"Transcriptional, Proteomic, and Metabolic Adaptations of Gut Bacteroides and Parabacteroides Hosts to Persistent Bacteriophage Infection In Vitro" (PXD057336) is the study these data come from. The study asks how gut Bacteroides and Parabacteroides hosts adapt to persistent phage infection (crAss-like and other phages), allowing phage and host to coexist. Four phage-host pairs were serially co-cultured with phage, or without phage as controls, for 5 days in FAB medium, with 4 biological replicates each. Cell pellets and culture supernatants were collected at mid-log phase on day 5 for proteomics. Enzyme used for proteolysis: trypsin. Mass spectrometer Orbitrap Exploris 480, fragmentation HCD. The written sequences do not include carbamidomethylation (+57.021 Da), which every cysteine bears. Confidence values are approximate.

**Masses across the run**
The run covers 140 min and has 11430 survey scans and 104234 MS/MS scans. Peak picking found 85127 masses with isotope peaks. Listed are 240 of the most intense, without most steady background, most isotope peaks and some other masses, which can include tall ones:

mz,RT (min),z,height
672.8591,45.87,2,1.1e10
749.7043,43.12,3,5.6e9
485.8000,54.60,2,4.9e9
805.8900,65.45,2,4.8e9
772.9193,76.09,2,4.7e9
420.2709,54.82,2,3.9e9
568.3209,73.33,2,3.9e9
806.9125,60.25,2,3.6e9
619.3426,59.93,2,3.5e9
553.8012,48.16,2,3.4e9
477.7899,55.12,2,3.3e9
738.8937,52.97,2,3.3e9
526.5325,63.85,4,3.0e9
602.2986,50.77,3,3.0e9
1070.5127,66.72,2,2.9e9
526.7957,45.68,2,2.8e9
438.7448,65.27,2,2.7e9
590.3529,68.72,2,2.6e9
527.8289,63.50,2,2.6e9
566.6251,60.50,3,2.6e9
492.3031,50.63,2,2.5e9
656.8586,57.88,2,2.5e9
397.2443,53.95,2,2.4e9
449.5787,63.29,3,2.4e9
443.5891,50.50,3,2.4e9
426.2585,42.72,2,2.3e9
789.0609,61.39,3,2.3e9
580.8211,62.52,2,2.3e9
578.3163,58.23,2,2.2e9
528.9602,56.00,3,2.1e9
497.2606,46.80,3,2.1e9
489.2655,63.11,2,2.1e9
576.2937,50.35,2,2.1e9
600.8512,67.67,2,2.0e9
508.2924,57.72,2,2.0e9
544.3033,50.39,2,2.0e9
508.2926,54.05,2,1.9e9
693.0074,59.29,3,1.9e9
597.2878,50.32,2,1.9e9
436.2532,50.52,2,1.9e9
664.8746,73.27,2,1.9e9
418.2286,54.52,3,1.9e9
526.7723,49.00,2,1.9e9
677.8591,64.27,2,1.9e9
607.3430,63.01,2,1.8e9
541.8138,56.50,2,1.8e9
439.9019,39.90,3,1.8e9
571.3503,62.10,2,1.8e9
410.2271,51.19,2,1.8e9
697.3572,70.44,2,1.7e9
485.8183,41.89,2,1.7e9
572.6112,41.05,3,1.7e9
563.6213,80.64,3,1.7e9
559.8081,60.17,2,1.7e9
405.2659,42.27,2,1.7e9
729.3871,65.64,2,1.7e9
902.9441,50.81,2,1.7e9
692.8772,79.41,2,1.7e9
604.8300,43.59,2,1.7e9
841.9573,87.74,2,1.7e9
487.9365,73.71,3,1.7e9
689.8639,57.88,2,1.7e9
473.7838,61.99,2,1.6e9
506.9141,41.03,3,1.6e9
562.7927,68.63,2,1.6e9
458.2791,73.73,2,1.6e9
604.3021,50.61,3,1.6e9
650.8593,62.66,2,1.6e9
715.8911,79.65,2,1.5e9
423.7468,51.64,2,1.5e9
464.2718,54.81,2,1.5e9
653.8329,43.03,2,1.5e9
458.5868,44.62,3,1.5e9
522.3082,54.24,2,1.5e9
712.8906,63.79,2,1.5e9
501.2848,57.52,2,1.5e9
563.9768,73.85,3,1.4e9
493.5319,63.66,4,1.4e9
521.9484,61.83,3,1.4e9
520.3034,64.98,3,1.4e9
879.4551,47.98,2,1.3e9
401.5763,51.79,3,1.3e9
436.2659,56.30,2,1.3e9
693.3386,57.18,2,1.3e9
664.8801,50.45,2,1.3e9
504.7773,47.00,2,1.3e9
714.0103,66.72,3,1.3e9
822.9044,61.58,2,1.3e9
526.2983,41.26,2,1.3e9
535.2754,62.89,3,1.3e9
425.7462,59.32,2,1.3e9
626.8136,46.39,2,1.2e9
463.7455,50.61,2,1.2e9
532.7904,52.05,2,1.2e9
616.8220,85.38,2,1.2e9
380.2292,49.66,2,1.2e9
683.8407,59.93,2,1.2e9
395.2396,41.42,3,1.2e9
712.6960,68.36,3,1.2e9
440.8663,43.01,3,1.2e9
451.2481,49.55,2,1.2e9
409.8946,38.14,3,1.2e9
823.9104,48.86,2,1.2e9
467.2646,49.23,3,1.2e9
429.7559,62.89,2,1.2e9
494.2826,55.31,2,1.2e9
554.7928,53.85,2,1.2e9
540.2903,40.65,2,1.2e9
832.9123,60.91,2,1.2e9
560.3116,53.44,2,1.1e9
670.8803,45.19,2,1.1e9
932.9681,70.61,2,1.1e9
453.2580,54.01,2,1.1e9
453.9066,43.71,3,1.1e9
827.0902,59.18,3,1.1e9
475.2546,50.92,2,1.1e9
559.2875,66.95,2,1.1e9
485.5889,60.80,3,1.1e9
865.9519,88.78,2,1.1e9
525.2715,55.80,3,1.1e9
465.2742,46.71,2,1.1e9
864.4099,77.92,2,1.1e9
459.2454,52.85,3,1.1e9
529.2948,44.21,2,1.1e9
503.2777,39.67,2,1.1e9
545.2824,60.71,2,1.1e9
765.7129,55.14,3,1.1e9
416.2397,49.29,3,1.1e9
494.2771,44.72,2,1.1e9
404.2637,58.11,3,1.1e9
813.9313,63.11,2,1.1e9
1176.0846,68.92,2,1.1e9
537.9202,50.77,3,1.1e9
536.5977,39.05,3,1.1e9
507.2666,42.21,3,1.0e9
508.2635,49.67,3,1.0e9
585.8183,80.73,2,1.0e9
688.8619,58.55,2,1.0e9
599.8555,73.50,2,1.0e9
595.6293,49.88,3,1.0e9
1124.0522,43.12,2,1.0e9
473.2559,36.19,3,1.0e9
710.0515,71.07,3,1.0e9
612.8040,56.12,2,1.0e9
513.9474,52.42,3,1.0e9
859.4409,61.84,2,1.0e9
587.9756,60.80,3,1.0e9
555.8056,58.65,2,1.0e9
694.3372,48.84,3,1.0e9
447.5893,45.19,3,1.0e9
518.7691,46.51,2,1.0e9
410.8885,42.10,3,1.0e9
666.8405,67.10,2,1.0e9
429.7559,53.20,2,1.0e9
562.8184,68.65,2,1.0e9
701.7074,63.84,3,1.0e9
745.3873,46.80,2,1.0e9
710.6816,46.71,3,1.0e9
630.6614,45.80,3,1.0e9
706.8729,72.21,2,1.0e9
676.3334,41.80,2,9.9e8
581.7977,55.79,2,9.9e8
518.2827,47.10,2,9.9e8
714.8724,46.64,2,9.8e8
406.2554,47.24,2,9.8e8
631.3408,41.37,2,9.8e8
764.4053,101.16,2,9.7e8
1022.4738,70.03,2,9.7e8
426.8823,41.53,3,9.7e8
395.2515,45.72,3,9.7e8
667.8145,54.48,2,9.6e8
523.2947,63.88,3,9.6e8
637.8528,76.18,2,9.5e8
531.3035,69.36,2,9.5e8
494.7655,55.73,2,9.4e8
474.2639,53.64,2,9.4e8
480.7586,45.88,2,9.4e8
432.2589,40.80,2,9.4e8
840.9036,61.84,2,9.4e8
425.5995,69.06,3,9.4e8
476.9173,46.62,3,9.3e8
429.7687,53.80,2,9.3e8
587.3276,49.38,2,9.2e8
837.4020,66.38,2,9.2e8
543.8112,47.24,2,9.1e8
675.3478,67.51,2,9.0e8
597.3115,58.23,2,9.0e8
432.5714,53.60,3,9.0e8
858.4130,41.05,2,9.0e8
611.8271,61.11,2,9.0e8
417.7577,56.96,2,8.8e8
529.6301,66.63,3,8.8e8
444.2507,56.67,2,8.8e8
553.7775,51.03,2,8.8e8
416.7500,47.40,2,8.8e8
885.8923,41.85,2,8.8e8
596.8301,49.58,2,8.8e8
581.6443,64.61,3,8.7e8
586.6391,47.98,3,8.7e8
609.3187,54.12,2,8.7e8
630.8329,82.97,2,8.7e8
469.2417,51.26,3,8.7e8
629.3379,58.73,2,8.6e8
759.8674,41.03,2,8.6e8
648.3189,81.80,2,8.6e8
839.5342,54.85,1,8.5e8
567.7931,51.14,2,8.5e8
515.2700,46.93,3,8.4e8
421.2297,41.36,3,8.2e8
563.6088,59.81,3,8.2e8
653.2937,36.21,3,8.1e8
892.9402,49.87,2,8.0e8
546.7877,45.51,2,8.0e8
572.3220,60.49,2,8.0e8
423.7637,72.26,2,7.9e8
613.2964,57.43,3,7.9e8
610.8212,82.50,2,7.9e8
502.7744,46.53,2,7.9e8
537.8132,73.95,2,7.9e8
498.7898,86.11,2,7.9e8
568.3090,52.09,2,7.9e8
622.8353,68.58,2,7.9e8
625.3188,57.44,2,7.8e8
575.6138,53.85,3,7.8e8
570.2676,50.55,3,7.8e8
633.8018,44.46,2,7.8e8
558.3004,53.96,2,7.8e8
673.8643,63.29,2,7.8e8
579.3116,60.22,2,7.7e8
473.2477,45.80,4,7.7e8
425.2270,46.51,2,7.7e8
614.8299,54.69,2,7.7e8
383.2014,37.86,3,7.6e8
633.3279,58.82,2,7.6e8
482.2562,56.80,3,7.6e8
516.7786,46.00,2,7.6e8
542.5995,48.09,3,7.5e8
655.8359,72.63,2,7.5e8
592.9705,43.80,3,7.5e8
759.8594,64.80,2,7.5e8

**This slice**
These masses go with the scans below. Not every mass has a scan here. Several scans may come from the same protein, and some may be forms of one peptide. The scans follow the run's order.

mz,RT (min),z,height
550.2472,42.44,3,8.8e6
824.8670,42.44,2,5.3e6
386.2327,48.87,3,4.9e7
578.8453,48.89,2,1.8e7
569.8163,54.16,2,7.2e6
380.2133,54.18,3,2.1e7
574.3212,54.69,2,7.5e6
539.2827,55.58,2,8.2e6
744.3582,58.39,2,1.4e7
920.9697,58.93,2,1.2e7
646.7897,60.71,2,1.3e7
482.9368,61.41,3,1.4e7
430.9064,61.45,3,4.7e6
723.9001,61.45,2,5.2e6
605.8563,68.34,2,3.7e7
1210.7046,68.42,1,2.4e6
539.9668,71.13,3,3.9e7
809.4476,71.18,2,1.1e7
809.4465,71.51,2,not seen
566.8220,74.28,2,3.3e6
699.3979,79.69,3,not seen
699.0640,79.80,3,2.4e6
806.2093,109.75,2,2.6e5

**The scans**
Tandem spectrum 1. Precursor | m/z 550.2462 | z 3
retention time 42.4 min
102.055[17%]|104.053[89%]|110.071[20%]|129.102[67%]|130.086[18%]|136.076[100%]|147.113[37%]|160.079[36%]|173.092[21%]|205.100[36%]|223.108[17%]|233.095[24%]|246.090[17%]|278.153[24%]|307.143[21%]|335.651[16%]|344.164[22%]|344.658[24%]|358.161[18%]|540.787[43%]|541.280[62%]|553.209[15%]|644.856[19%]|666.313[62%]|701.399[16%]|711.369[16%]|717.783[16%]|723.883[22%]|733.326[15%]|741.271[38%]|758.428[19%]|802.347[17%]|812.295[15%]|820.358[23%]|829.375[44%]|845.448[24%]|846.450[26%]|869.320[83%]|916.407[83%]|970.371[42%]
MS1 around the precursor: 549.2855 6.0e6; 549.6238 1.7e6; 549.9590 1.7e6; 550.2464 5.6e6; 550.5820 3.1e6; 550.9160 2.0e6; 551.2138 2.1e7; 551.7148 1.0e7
Annotation: 147.113 [y1]; 278.153 [y2]; 666.313 [y6]; 829.375 [y7]; 916.407 [y8]; 733.326 [b6]; 820.358 [b7]; 129.102 [y1-H2O]; 130.086 [y1-NH3]; 358.161 [b6-H2O++]; 802.347 [b7-H2O]; 104.053 [imm M]; 136.076 [imm Y]
Candidate peptides:
#1 YRDNPSSYDSSVMK (prob. 90%)
Protein: TlpA family protein disulfide reductase (DWX27_18045, A0A412P5K9, Bacteroides intestinalis)

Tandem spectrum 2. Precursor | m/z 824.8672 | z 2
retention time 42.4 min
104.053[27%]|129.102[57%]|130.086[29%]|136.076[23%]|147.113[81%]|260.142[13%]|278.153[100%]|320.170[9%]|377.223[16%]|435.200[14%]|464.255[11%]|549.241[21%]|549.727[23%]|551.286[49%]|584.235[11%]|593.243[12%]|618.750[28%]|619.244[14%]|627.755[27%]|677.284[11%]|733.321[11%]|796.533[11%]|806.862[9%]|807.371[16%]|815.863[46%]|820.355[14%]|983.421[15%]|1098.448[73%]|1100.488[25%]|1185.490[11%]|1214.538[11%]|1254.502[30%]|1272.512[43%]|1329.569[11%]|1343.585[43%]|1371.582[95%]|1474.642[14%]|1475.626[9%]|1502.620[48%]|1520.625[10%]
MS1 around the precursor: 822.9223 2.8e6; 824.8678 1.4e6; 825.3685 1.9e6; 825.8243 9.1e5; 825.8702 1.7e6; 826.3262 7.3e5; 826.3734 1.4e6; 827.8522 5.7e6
The same neutral mass as scan 1, at another charge and at about the same time. Recurring here: that scan's b6, b7, y1 and y2.
Annotation: 147.113 [y1]; 278.153 [y2]; 377.223 [y3]; 464.255 [y4]; 551.286 [y5]; 1100.488 [y10]; 1214.538 [y11]; 1329.569 [y12]; 320.170 [b2]; 435.200 [b3]; 549.241 [b4]; 733.321 [b6]; 820.355 [b7]; 983.421 [b8]; 1098.448 [b9]; 549.727 [b9++]; 1185.490 [b10]; 593.243 [b10++]; 1272.512 [b11]; 1371.582 [b12]; 1502.620 [b13]; 129.102 [y1-H2O]; 130.086 [y1-NH3]; 260.142 [y2-H2O]; 584.235 [b10-H2O++]; 1254.502 [b11-H2O]; 627.755 [b11-H2O++]; 677.284 [b12-H2O++]; 1343.585 [a12]; 815.863 [prec-H2O++]; 104.053 [imm M]; 136.076 [imm Y]
Candidate peptides:
#1 YRDNPSSYDSSVMK (prob. 99%)
Protein: TlpA family protein disulfide reductase (DWX27_18045, A0A412P5K9, Bacteroides intestinalis)

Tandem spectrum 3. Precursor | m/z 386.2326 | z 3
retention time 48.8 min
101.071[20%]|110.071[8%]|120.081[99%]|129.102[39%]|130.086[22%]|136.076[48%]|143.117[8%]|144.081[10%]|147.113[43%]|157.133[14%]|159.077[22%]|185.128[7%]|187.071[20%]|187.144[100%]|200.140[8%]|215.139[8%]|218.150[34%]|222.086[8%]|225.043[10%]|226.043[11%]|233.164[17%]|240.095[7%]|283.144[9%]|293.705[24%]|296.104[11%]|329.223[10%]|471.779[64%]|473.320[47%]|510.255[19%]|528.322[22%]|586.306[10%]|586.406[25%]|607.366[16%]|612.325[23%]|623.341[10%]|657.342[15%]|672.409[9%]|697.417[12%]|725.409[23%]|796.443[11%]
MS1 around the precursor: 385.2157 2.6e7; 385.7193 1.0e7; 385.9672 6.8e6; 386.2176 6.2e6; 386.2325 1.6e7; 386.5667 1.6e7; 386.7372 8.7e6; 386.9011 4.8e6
Annotation: 147.113 [y1]; 218.150 [y2]; 672.409 [y6]; 471.779 [y8++]; 528.322 [y9++]; 215.139 [b2]; 129.102 [y1-H2O]; 130.086 [y1-NH3]; 200.140 [y2-H2O]; 187.144 [a2]; 157.133 [int IA-CO]; 185.128 [int IA]; 120.081 [imm F]
Candidate peptides:
#1 TINRPPFIAK (prob. 99%)
Protein: TlpA family protein disulfide reductase (DWX27_18045, A0A412P5K9, Bacteroides intestinalis)

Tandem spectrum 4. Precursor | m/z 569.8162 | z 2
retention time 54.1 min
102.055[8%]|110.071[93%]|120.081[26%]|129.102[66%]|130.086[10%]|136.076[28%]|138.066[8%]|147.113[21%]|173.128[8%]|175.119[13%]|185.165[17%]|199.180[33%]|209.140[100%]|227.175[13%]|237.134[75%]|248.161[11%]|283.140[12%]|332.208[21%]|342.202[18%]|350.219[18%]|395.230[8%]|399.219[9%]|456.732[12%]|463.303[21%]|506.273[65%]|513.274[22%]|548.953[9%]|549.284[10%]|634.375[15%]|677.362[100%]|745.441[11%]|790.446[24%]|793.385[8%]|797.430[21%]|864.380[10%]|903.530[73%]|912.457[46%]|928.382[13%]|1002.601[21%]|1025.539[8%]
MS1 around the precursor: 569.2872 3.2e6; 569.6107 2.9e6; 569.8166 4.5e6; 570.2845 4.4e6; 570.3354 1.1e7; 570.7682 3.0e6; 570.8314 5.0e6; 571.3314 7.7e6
Annotation: 175.119 [y1]; 506.273 [y4]; 797.430 [y6]; 399.219 [y6++]; 912.457 [y7]; 456.732 [y7++]; 1025.539 [y8]; 513.274 [y8++]; 227.175 [b2]; 342.202 [b3]; 199.180 [a2]; 120.081 [imm F]; 136.076 [imm Y]
Candidate peptides:
#1 ILDYKPSFR (prob. 99%)
Protein: TlpA family protein disulfide reductase (DWX27_18045, A0A412P5K9, Bacteroides intestinalis)

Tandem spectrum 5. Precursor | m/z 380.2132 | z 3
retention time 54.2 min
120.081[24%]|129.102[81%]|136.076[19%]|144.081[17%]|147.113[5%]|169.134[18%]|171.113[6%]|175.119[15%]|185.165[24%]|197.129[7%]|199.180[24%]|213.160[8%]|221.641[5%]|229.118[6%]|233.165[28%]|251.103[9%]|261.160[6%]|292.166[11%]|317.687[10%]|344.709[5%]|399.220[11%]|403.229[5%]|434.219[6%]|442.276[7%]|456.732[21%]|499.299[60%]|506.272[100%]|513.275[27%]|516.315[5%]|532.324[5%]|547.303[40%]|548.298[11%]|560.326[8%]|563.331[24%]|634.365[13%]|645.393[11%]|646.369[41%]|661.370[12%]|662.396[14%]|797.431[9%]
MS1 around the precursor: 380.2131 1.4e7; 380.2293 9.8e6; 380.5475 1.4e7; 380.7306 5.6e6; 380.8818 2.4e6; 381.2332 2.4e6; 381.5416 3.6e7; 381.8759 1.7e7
The same neutral mass as scan 4, in a different charge state and at about the same time. The peaks in common include that scan's y1, y4, y6, y6++, y7++ and y8++.
Annotation: 175.119 [y1]; 506.272 [y4]; 634.365 [y5]; 317.687 [y5++]; 797.431 [y6]; 399.220 [y6++]; 456.732 [y7++]; 513.275 [y8++]; 199.180 [a2]; 120.081 [imm F]; 136.076 [imm Y]
Candidate peptides:
#1 ILDYKPSFR (prob. 99%)
Protein: TlpA family protein disulfide reductase (DWX27_18045, A0A412P5K9, Bacteroides intestinalis)

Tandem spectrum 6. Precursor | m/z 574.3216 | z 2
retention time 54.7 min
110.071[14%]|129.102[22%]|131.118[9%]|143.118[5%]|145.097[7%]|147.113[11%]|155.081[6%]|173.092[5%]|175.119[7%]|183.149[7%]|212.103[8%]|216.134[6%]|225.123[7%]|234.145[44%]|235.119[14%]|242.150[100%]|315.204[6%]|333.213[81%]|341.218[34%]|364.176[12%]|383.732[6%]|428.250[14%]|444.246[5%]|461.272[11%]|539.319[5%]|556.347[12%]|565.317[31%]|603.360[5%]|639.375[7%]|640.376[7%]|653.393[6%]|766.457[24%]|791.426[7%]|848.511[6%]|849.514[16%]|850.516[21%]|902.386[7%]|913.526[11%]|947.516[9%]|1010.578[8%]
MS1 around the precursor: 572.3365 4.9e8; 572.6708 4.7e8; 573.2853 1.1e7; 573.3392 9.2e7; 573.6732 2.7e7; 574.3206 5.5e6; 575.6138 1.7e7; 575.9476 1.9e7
Annotation: 175.119 [y1]; 766.457 [y8]; 383.732 [y8++]; 913.526 [y9]; 1010.578 [y10]; 235.119 [b2]; 364.176 [b3-H2O]; 565.317 [prec-H2O++]; 212.103 [int GPG]; 242.150 [int GLA]; 341.218 [int GLAV]; 110.071 [imm H]
Candidate peptides:
#1 HPFPGPGLAVR (prob. 70%)
#2 HPFPGPGLGIR (prob. 10%)
#3 none of these (prob. 20%)

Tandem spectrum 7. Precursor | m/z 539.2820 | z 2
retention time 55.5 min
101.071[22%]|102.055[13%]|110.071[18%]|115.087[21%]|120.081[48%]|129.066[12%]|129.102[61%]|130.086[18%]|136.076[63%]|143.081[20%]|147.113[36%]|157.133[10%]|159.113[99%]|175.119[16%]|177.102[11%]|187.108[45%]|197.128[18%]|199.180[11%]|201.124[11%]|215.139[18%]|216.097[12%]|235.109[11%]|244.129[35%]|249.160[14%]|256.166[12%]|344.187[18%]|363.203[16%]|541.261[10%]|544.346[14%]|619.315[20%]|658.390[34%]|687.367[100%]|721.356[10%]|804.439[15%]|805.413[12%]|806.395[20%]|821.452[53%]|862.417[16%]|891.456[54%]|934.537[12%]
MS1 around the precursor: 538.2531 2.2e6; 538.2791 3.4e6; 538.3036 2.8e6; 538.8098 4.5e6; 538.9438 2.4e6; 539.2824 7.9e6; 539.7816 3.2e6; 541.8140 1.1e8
Annotation: 147.113 [y1]; 687.367 [y7]; 344.187 [y7++]; 891.456 [y9]; 187.108 [b2]; 244.129 [b3]; 129.102 [y1-H2O]; 130.086 [y1-NH3]; 159.113 [a2]; 541.261 [int PGTDAV]; 120.081 [imm F]
Candidate peptides:
#1 SVGFPGTDAVK (prob. 90%)
Protein: TlpA family protein disulfide reductase (DWX27_18045, A0A412P5K9, Bacteroides intestinalis)
Probably co-isolated: AAIYNGLQVK (2+), giving 143.081 [b2]; 256.166 [b3]; 544.346 [y5]; 658.390 [y6]; 821.452 [y7]; 934.537 [y8]

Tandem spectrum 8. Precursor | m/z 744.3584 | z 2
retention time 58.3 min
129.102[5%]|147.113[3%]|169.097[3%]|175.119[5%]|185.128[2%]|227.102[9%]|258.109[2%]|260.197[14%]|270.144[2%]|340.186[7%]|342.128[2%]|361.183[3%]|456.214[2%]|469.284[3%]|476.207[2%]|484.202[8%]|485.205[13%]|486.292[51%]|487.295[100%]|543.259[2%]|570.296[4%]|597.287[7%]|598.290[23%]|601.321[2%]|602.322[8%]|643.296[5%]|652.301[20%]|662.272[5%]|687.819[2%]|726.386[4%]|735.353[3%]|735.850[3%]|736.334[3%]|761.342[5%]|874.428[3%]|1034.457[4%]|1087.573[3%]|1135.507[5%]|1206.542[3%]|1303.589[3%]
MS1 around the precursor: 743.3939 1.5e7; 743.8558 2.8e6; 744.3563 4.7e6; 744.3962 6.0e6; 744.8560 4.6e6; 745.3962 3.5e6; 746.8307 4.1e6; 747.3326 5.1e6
Annotation: 175.119 [y1]; 361.183 [y3]; 476.207 [y4]; 662.272 [y6]; 761.342 [y7]; 874.428 [y8]; 1034.457 [y9]; 1135.507 [y10]; 1206.542 [y11]; 1303.589 [y12]; 652.301 [y12++]; 687.819 [y13++]; 185.128 [b2]; 643.296 [y12-H2O++]; 735.353 [prec-H2O++]; 735.850 [prec-NH3++]; 270.144 [int PAT]; 543.259 [int PATCL]
Candidate peptides:
#1 IAPATCLVADN[Deamidated]GER (prob. 98%)
Protein: TlpA family protein disulfide reductase (DWX27_18045, A0A412P5K9, Bacteroides intestinalis)

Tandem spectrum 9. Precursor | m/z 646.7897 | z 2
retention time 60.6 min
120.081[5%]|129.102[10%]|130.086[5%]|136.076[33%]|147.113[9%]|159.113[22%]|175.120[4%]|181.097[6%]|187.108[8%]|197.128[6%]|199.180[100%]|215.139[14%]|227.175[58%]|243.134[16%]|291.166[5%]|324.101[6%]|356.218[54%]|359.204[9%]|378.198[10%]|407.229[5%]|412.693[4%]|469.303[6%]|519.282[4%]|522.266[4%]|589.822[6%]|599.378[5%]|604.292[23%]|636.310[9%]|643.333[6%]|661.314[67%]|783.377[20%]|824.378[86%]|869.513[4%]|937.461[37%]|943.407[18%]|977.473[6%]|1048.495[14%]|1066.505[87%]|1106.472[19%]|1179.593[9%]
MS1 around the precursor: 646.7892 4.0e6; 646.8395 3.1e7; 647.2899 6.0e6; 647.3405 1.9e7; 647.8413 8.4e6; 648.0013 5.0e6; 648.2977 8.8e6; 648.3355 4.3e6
Annotation: 175.120 [y1]; 359.204 [y3]; 522.266 [y4]; 636.310 [y5]; 783.377 [y6]; 943.407 [y7]; 1106.472 [y8]; 187.108 [b2]; 159.113 [a2]; 120.081 [imm F]; 136.076 [imm Y]
Candidate peptides:
#1 SVYCFNYPSR (prob. 99%)
Protein: TlpA family protein disulfide reductase (DWX27_18045, A0A412P5K9, Bacteroides intestinalis)
Probably co-isolated: IIEIYGPESSGK (2+), giving 147.113 [y1]; 227.175 [b2]; 291.166 [y3]; 356.218 [b3]; 378.198 [y4]; 469.303 [b4]; 604.292 [y6]; 661.314 [y7]; 824.378 [y8]; 937.461 [y9]; 1066.505 [y10]; 1179.593 [y11]

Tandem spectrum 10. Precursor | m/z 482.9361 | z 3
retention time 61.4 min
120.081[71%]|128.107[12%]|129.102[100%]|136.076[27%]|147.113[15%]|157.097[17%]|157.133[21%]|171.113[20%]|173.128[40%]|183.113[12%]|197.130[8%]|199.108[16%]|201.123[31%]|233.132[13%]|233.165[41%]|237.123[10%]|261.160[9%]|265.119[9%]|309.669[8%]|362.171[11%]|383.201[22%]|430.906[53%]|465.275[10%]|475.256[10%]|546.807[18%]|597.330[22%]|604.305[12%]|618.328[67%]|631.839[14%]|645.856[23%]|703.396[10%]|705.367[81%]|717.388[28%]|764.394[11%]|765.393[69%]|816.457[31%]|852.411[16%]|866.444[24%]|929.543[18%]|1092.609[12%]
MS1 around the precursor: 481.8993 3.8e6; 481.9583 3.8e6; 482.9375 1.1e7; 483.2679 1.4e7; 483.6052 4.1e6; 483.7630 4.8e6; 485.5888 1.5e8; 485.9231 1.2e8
Annotation: 147.113 [y1]; 604.305 [y5]; 717.388 [y6]; 816.457 [y7]; 929.543 [y8]; 465.275 [y8++]; 1092.609 [y9]; 546.807 [y9++]; 597.330 [y10++]; 645.856 [y11++]; 430.906 [y11+++]; 157.097 [b2]; 129.102 [a2]; 362.171 [int PTY]; 475.256 [int PTYL]; 136.076 [imm Y]
Candidate peptides:
#1 GVPTYLVLDREGK (prob. 99%)
Protein: TlpA family protein disulfide reductase (DWX27_18045, A0A412P5K9, Bacteroides intestinalis)

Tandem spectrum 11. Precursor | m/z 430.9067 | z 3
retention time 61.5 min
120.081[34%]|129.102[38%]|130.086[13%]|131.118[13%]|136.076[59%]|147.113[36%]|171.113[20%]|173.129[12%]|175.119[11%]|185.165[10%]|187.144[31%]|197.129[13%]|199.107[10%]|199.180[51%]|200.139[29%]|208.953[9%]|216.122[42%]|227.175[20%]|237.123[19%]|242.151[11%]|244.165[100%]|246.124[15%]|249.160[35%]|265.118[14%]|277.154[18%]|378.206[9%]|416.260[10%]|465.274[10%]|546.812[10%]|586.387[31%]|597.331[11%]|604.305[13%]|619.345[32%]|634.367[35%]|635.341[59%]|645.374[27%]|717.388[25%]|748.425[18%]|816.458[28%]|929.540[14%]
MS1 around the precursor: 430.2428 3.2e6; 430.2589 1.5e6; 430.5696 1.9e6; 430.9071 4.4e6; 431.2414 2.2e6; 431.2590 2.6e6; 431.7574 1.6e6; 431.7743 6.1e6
Relative to scan 10, the neutral mass is about 156.09 Da lighter. Recurring here: scan 10's y1, y5, y6, y7, y8, y8++ and y10++.
Annotation: 147.113 [y1]; 604.305 [y5]; 717.388 [y6]; 816.458 [y7]; 929.540 [y8]; 465.274 [y8++]; 597.331 [y10++]; 199.107 [b2]; 129.102 [y1-H2O]; 130.086 [y1-NH3]; 171.113 [a2]; 136.076 [imm Y]
Candidate peptides:
#1 PTYLVLDREGK (prob. 99%)
Protein: TlpA family protein disulfide reductase (DWX27_18045, A0A412P5K9, Bacteroides intestinalis)

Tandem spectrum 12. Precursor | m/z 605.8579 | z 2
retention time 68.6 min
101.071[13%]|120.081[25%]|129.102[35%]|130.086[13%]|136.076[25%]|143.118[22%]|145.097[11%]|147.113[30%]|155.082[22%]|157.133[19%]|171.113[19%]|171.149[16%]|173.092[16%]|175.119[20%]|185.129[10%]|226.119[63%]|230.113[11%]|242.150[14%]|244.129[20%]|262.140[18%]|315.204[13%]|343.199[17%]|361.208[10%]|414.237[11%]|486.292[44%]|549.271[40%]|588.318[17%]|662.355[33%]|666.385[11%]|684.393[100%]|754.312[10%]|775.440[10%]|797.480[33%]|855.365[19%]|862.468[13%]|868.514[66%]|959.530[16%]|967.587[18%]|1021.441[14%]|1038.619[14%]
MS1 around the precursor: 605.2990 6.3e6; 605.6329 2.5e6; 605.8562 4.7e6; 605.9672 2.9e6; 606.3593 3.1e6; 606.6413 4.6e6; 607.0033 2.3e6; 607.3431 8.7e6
Annotation: 147.113 [y1]; 486.292 [y4]; 684.393 [y6]; 797.480 [y7]; 868.514 [y8]; 967.587 [y9]; 1038.619 [y10]; 173.092 [b2]; 244.129 [b3]; 343.199 [b4]; 414.237 [b5]; 129.102 [y1-H2O]; 130.086 [y1-NH3]; 666.385 [y6-H2O]; 155.082 [b2-H2O]; 226.119 [b3-H2O]; 145.097 [a2]; 315.204 [a4]; 143.118 [int AV-CO]; 157.133 [int AL-CO]; 171.113 [int AV]; 185.129 [int AL]; 242.150 [int AVA]
Candidate peptides:
#1 ATAVALPTPEIK (prob. 99%)
Protein: TlpA family protein disulfide reductase (DWX27_18045, A0A412P5K9, Bacteroides intestinalis)
Probably co-isolated: VVEHECTPSILGMVDK (3+), giving 262.140 [y2]; 361.208 [y3]; 549.271 [y5]; 662.355 [y6]; 775.440 [y7]; 855.365 [b7]; 862.468 [y8]; 959.530 [y9]

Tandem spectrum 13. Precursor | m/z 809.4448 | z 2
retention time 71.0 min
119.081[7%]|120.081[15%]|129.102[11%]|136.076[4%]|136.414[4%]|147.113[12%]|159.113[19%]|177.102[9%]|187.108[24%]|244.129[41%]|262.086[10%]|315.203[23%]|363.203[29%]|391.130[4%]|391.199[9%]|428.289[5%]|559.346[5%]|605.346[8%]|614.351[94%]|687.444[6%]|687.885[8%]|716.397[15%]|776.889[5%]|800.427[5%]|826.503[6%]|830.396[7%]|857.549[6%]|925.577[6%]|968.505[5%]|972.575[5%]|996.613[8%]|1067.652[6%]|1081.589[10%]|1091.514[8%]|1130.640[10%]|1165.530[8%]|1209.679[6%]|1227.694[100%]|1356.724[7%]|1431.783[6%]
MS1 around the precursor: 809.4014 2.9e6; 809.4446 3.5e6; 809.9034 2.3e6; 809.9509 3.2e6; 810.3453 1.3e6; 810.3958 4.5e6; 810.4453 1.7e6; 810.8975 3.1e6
Compared with scan 7, this peptide measures about 540.33 Da heavier. Recurring here: that scan's b2, b3 and y1. Shifted by that mass, divided by the ion's charge: scan 7's y7 to 1227.694 (y12 here), y7++ to 614.351 (y12++ here), y9 to 1431.783 (y14 here).
Annotation: 147.113 [y1]; 559.346 [y5]; 687.444 [y6]; 857.549 [y8]; 972.575 [y9]; 1130.640 [y11]; 1227.694 [y12]; 614.351 [y12++]; 687.885 [y13++]; 1431.783 [y14]; 716.397 [y14++]; 187.108 [b2]; 244.129 [b3]; 391.199 [b4]; 129.102 [y1-H2O]; 1209.679 [y12-H2O]; 605.346 [y12-H2O++]; 159.113 [a2]; 363.203 [a4]; 120.081 [imm F]
Candidate peptides:
#1 SVGFPGTDAVKGELLK (prob. 99%)
Protein: TlpA family protein disulfide reductase (DWX27_18045, A0A412P5K9, Bacteroides intestinalis)
Probably co-isolated: TCECAAVDAVIIPAK (2+), giving 262.086 [b2]; 315.203 [y3]; 391.130 [b3]; 428.289 [y4]; 826.503 [y8]; 925.577 [y9]; 996.613 [y10]; 1067.652 [y11]; 1356.724 [y13]

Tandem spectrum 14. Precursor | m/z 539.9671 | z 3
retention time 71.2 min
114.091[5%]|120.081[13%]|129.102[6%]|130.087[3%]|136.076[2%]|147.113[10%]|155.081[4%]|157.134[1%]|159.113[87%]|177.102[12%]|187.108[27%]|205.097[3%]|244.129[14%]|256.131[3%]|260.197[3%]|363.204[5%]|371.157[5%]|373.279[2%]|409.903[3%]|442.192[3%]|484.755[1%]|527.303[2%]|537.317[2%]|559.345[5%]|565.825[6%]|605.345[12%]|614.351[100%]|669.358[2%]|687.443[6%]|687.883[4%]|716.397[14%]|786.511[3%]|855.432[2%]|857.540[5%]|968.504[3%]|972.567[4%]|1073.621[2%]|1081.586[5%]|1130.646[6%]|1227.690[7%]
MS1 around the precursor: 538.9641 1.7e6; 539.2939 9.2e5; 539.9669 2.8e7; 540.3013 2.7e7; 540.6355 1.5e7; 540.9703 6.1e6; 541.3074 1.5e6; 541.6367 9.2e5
Same neutral mass as scan 13, at another charge and at about the same time. The peaks in common include that scan's y6, y8, y9, y11, y12, y12++, y13++ and y14++.
Annotation: 147.113 [y1]; 260.197 [y2]; 373.279 [y3]; 559.345 [y5]; 687.443 [y6]; 786.511 [y7]; 857.540 [y8]; 972.567 [y9]; 1073.621 [y10]; 537.317 [y10++]; 1130.646 [y11]; 565.825 [y11++]; 1227.690 [y12]; 614.351 [y12++]; 687.883 [y13++]; 716.397 [y14++]; 187.108 [b2]; 244.129 [b3]; 129.102 [y1-H2O]; 130.087 [y1-NH3]; 605.345 [y12-H2O++]; 159.113 [a2]; 155.081 [int PG]; 177.102 [int GF-CO]; 205.097 [int GF]; 256.131 [int PGT]; 371.157 [int PGTD]; 442.192 [int PGTDA]; 120.081 [imm F]
Candidate peptides:
#1 SVGFPGTDAVKGELLK (prob. 99%)
Protein: TlpA family protein disulfide reductase (DWX27_18045, A0A412P5K9, Bacteroides intestinalis)

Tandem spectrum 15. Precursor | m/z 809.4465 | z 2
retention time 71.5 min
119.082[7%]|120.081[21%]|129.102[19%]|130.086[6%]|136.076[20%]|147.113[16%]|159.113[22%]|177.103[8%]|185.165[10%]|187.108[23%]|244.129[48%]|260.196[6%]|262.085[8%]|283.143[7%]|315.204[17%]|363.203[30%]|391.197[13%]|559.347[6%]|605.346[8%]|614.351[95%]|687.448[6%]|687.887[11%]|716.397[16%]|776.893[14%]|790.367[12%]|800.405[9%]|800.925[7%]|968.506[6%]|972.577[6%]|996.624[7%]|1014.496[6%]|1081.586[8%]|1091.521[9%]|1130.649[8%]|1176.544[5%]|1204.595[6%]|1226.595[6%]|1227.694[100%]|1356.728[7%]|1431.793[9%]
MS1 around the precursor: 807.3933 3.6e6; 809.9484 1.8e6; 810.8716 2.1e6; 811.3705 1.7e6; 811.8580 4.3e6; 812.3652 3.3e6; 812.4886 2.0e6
Same neutral mass as scan 14, in a different charge state and at about the same time. Shared peaks include scan 14's y5, y6, y9, y11, y12, y12++, y13++ and y14++.
Annotation: 147.113 [y1]; 260.196 [y2]; 559.347 [y5]; 687.448 [y6]; 972.577 [y9]; 1130.649 [y11]; 1227.694 [y12]; 614.351 [y12++]; 687.887 [y13++]; 1431.793 [y14]; 716.397 [y14++]; 187.108 [b2]; 244.129 [b3]; 391.197 [b4]; 129.102 [y1-H2O]; 130.086 [y1-NH3]; 605.346 [y12-H2O++]; 159.113 [a2]; 363.203 [a4]; 800.925 [prec-NH3++]; 120.081 [imm F]
Candidate peptides:
#1 SVGFPGTDAVKGELLK (prob. 99%)
Protein: TlpA family protein disulfide reductase (DWX27_18045, A0A412P5K9, Bacteroides intestinalis)

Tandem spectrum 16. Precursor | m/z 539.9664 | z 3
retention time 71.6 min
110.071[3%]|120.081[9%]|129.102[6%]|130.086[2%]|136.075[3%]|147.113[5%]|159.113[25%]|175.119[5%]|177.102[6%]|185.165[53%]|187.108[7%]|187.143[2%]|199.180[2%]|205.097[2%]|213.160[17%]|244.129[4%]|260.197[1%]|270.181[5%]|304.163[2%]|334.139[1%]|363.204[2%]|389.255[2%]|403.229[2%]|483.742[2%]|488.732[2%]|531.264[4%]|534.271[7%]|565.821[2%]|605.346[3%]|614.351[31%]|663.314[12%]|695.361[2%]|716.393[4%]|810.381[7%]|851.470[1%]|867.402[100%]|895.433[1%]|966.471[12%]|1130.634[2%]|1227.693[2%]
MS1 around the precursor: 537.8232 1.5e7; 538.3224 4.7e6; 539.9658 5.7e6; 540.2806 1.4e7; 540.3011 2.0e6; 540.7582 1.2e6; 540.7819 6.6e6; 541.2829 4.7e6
Same neutral mass as scan 15, at another charge and at about the same time. The peaks in common include scan 15's b2, b3, y1, y2, y11, y12, y12++ and y14++.
Annotation: 147.113 [y1]; 260.197 [y2]; 187.143 [y3++]; 1130.634 [y11]; 565.821 [y11++]; 1227.693 [y12]; 614.351 [y12++]; 716.393 [y14++]; 187.108 [b2]; 244.129 [b3]; 129.102 [y1-H2O]; 130.086 [y1-NH3]; 605.346 [y12-H2O++]; 159.113 [a2]; 304.163 [int VGF]; 120.081 [imm F]
Candidate peptides:
#1 SVGFPGTDAVKGELLK (prob. 90%)
Protein: TlpA family protein disulfide reductase (DWX27_18045, A0A412P5K9, Bacteroides intestinalis)

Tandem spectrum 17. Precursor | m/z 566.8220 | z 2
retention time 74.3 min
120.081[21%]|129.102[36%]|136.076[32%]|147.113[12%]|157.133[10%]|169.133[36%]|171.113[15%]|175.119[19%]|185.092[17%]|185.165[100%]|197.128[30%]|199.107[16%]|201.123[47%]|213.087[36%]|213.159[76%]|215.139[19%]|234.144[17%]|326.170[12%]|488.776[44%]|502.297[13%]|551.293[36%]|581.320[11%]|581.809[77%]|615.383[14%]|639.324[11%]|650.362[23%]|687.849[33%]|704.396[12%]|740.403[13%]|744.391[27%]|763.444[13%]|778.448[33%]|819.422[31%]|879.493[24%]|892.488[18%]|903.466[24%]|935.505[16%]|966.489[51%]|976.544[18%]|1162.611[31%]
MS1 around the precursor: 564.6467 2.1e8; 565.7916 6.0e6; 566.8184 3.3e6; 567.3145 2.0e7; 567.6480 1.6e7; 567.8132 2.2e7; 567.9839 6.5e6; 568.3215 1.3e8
Compared with scan 10, the neutral mass is about 314.16 Da lighter. Moved by the same mass, divided by the ion's charge: scan 10's y7 to 502.297 (y4 here), y8 to 615.383 (y5 here), y9 to 778.448 (y6 here), y11++ to 488.776 (y8++ here).
Annotation: 175.119 [y1]; 502.297 [y4]; 615.383 [y5]; 778.448 [y6]; 879.493 [y7]; 976.544 [y8]; 488.776 [y8++]; 129.102 [a2]; 136.076 [imm Y]
Candidate peptides:
#1 GVPTYLVLDR (prob. 99%)
Protein: TlpA family protein disulfide reductase (DWX27_18045, A0A412P5K9, Bacteroides intestinalis)

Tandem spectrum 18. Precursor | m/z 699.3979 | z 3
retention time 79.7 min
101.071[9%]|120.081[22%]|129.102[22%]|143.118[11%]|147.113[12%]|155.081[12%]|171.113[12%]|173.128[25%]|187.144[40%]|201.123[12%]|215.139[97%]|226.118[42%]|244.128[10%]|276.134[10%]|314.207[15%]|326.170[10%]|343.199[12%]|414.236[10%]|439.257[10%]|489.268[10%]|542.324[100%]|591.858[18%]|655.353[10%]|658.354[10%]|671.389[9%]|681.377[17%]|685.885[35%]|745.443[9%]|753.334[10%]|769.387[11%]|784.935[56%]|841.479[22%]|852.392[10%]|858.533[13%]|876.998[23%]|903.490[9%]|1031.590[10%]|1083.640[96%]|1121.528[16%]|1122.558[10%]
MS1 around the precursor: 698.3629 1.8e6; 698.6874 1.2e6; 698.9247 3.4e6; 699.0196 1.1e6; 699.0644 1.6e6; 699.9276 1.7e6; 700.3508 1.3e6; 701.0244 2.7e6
Annotation: 903.490 [y9]; 1031.590 [y10]; 685.885 [y13++]; 784.935 [y15++]; 841.479 [y16++]; 876.998 [y17++]; 244.128 [b3]; 343.199 [b4]; 414.236 [b5]; 155.081 [b2-H2O]; 226.118 [b3-H2O]; 681.377 [b14-NH3++]; 314.207 [int IIS]
Candidate peptides:
#1 ATAVALPTPEIKEGTAIISGR as its M+1 isotope (prob. 90%)
Protein: TlpA family protein disulfide reductase (DWX27_18045, A0A412P5K9, Bacteroides intestinalis)

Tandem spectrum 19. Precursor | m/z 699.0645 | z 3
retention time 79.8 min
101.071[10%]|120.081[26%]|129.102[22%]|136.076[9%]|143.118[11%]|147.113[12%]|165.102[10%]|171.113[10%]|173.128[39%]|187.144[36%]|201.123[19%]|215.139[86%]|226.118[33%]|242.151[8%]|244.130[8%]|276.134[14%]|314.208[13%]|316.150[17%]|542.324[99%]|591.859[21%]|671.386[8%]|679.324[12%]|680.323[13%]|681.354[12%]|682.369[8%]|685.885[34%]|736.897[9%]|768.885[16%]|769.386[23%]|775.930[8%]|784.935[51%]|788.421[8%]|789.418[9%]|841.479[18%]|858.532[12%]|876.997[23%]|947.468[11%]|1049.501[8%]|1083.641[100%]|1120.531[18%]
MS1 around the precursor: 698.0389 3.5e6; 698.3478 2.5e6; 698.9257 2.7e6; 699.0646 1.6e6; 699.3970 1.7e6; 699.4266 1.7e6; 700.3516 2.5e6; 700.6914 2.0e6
Annotation: 685.885 [y13++]; 784.935 [y15++]; 841.479 [y16++]; 876.997 [y17++]; 244.130 [b3]; 775.930 [b16++]; 226.118 [b3-H2O]
Candidate peptides:
#1 ATAVALPTPEIKEGTAIISGR (prob. 90%)
Protein: TlpA family protein disulfide reductase (DWX27_18045, A0A412P5K9, Bacteroides intestinalis)

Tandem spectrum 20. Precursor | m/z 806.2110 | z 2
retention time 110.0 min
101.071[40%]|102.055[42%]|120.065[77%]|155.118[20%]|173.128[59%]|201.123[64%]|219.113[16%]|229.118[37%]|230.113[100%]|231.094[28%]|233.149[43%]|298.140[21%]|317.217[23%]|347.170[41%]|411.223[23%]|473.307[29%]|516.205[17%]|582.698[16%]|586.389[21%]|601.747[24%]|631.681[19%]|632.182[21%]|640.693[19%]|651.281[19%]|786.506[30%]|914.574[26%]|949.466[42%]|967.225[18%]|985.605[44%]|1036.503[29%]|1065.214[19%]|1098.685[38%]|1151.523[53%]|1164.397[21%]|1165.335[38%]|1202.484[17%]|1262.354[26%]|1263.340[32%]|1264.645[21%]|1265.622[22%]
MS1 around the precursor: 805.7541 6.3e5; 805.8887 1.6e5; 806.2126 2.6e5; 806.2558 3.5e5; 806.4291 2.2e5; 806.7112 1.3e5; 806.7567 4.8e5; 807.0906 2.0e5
Annotation: none
Candidate peptides: unknown
Several fragments fit a peptide of similar m/z: TNDNAGDGTTTATVLAQSIIGVGLK (3+), giving 317.217 [y3]; 473.307 [y5]; 516.205 [b5]; 586.389 [y6]; 786.506 [y8]; 985.605 [y10]; 1098.685 [y11]

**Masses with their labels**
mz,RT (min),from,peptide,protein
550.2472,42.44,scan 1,YRDNPSSYDSSVMK,TlpA family protein disulfide reductase (A0A412P5K9)
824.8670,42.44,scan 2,YRDNPSSYDSSVMK,TlpA family protein disulfide reductase (A0A412P5K9)
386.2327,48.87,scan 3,TINRPPFIAK,TlpA family protein disulfide reductase (A0A412P5K9)
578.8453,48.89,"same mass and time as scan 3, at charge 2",TINRPPFIAK,TlpA family protein disulfide reductase (A0A412P5K9)
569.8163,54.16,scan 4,ILDYKPSFR,TlpA family protein disulfide reductase (A0A412P5K9)
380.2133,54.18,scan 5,ILDYKPSFR,TlpA family protein disulfide reductase (A0A412P5K9)
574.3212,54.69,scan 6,HPFPGPGLAVR (uncertain),-
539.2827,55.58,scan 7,SVGFPGTDAVK,TlpA family protein disulfide reductase (A0A412P5K9)
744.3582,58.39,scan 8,IAPATCLVADN[Deamidated]GER,TlpA family protein disulfide reductase (A0A412P5K9)
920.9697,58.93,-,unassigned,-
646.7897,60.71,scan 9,SVYCFNYPSR,TlpA family protein disulfide reductase (A0A412P5K9)
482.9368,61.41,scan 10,GVPTYLVLDREGK,TlpA family protein disulfide reductase (A0A412P5K9)
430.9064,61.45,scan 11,PTYLVLDREGK,TlpA family protein disulfide reductase (A0A412P5K9)
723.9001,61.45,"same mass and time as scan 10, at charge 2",GVPTYLVLDREGK,TlpA family protein disulfide reductase (A0A412P5K9)
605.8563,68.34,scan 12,ATAVALPTPEIK,TlpA family protein disulfide reductase (A0A412P5K9)
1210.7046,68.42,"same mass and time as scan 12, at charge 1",ATAVALPTPEIK,TlpA family protein disulfide reductase (A0A412P5K9)
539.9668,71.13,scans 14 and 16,SVGFPGTDAVKGELLK,TlpA family protein disulfide reductase (A0A412P5K9)
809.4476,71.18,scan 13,SVGFPGTDAVKGELLK,TlpA family protein disulfide reductase (A0A412P5K9)
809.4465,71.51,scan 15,SVGFPGTDAVKGELLK,TlpA family protein disulfide reductase (A0A412P5K9)
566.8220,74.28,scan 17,GVPTYLVLDR,TlpA family protein disulfide reductase (A0A412P5K9)
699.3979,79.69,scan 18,ATAVALPTPEIKEGTAIISGR as its M+1 isotope,TlpA family protein disulfide reductase (A0A412P5K9)
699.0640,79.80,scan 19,ATAVALPTPEIKEGTAIISGR,TlpA family protein disulfide reductase (A0A412P5K9)
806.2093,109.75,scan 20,unassigned,-

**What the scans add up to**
- Scans 1, 2, 3, 4, 5, 7, 8, 9, 10, 11, 12, 13, 14, 15, 16, 17, 18 and 19: 12 peptides of TlpA family protein disulfide reductase (DWX27_18045, A0A412P5K9, Bacteroides intestinalis). These scans cover residues 24-33, 66-79, 155-184, 399-408, 446-459, 656-668 and 673-688 of its 695 residues.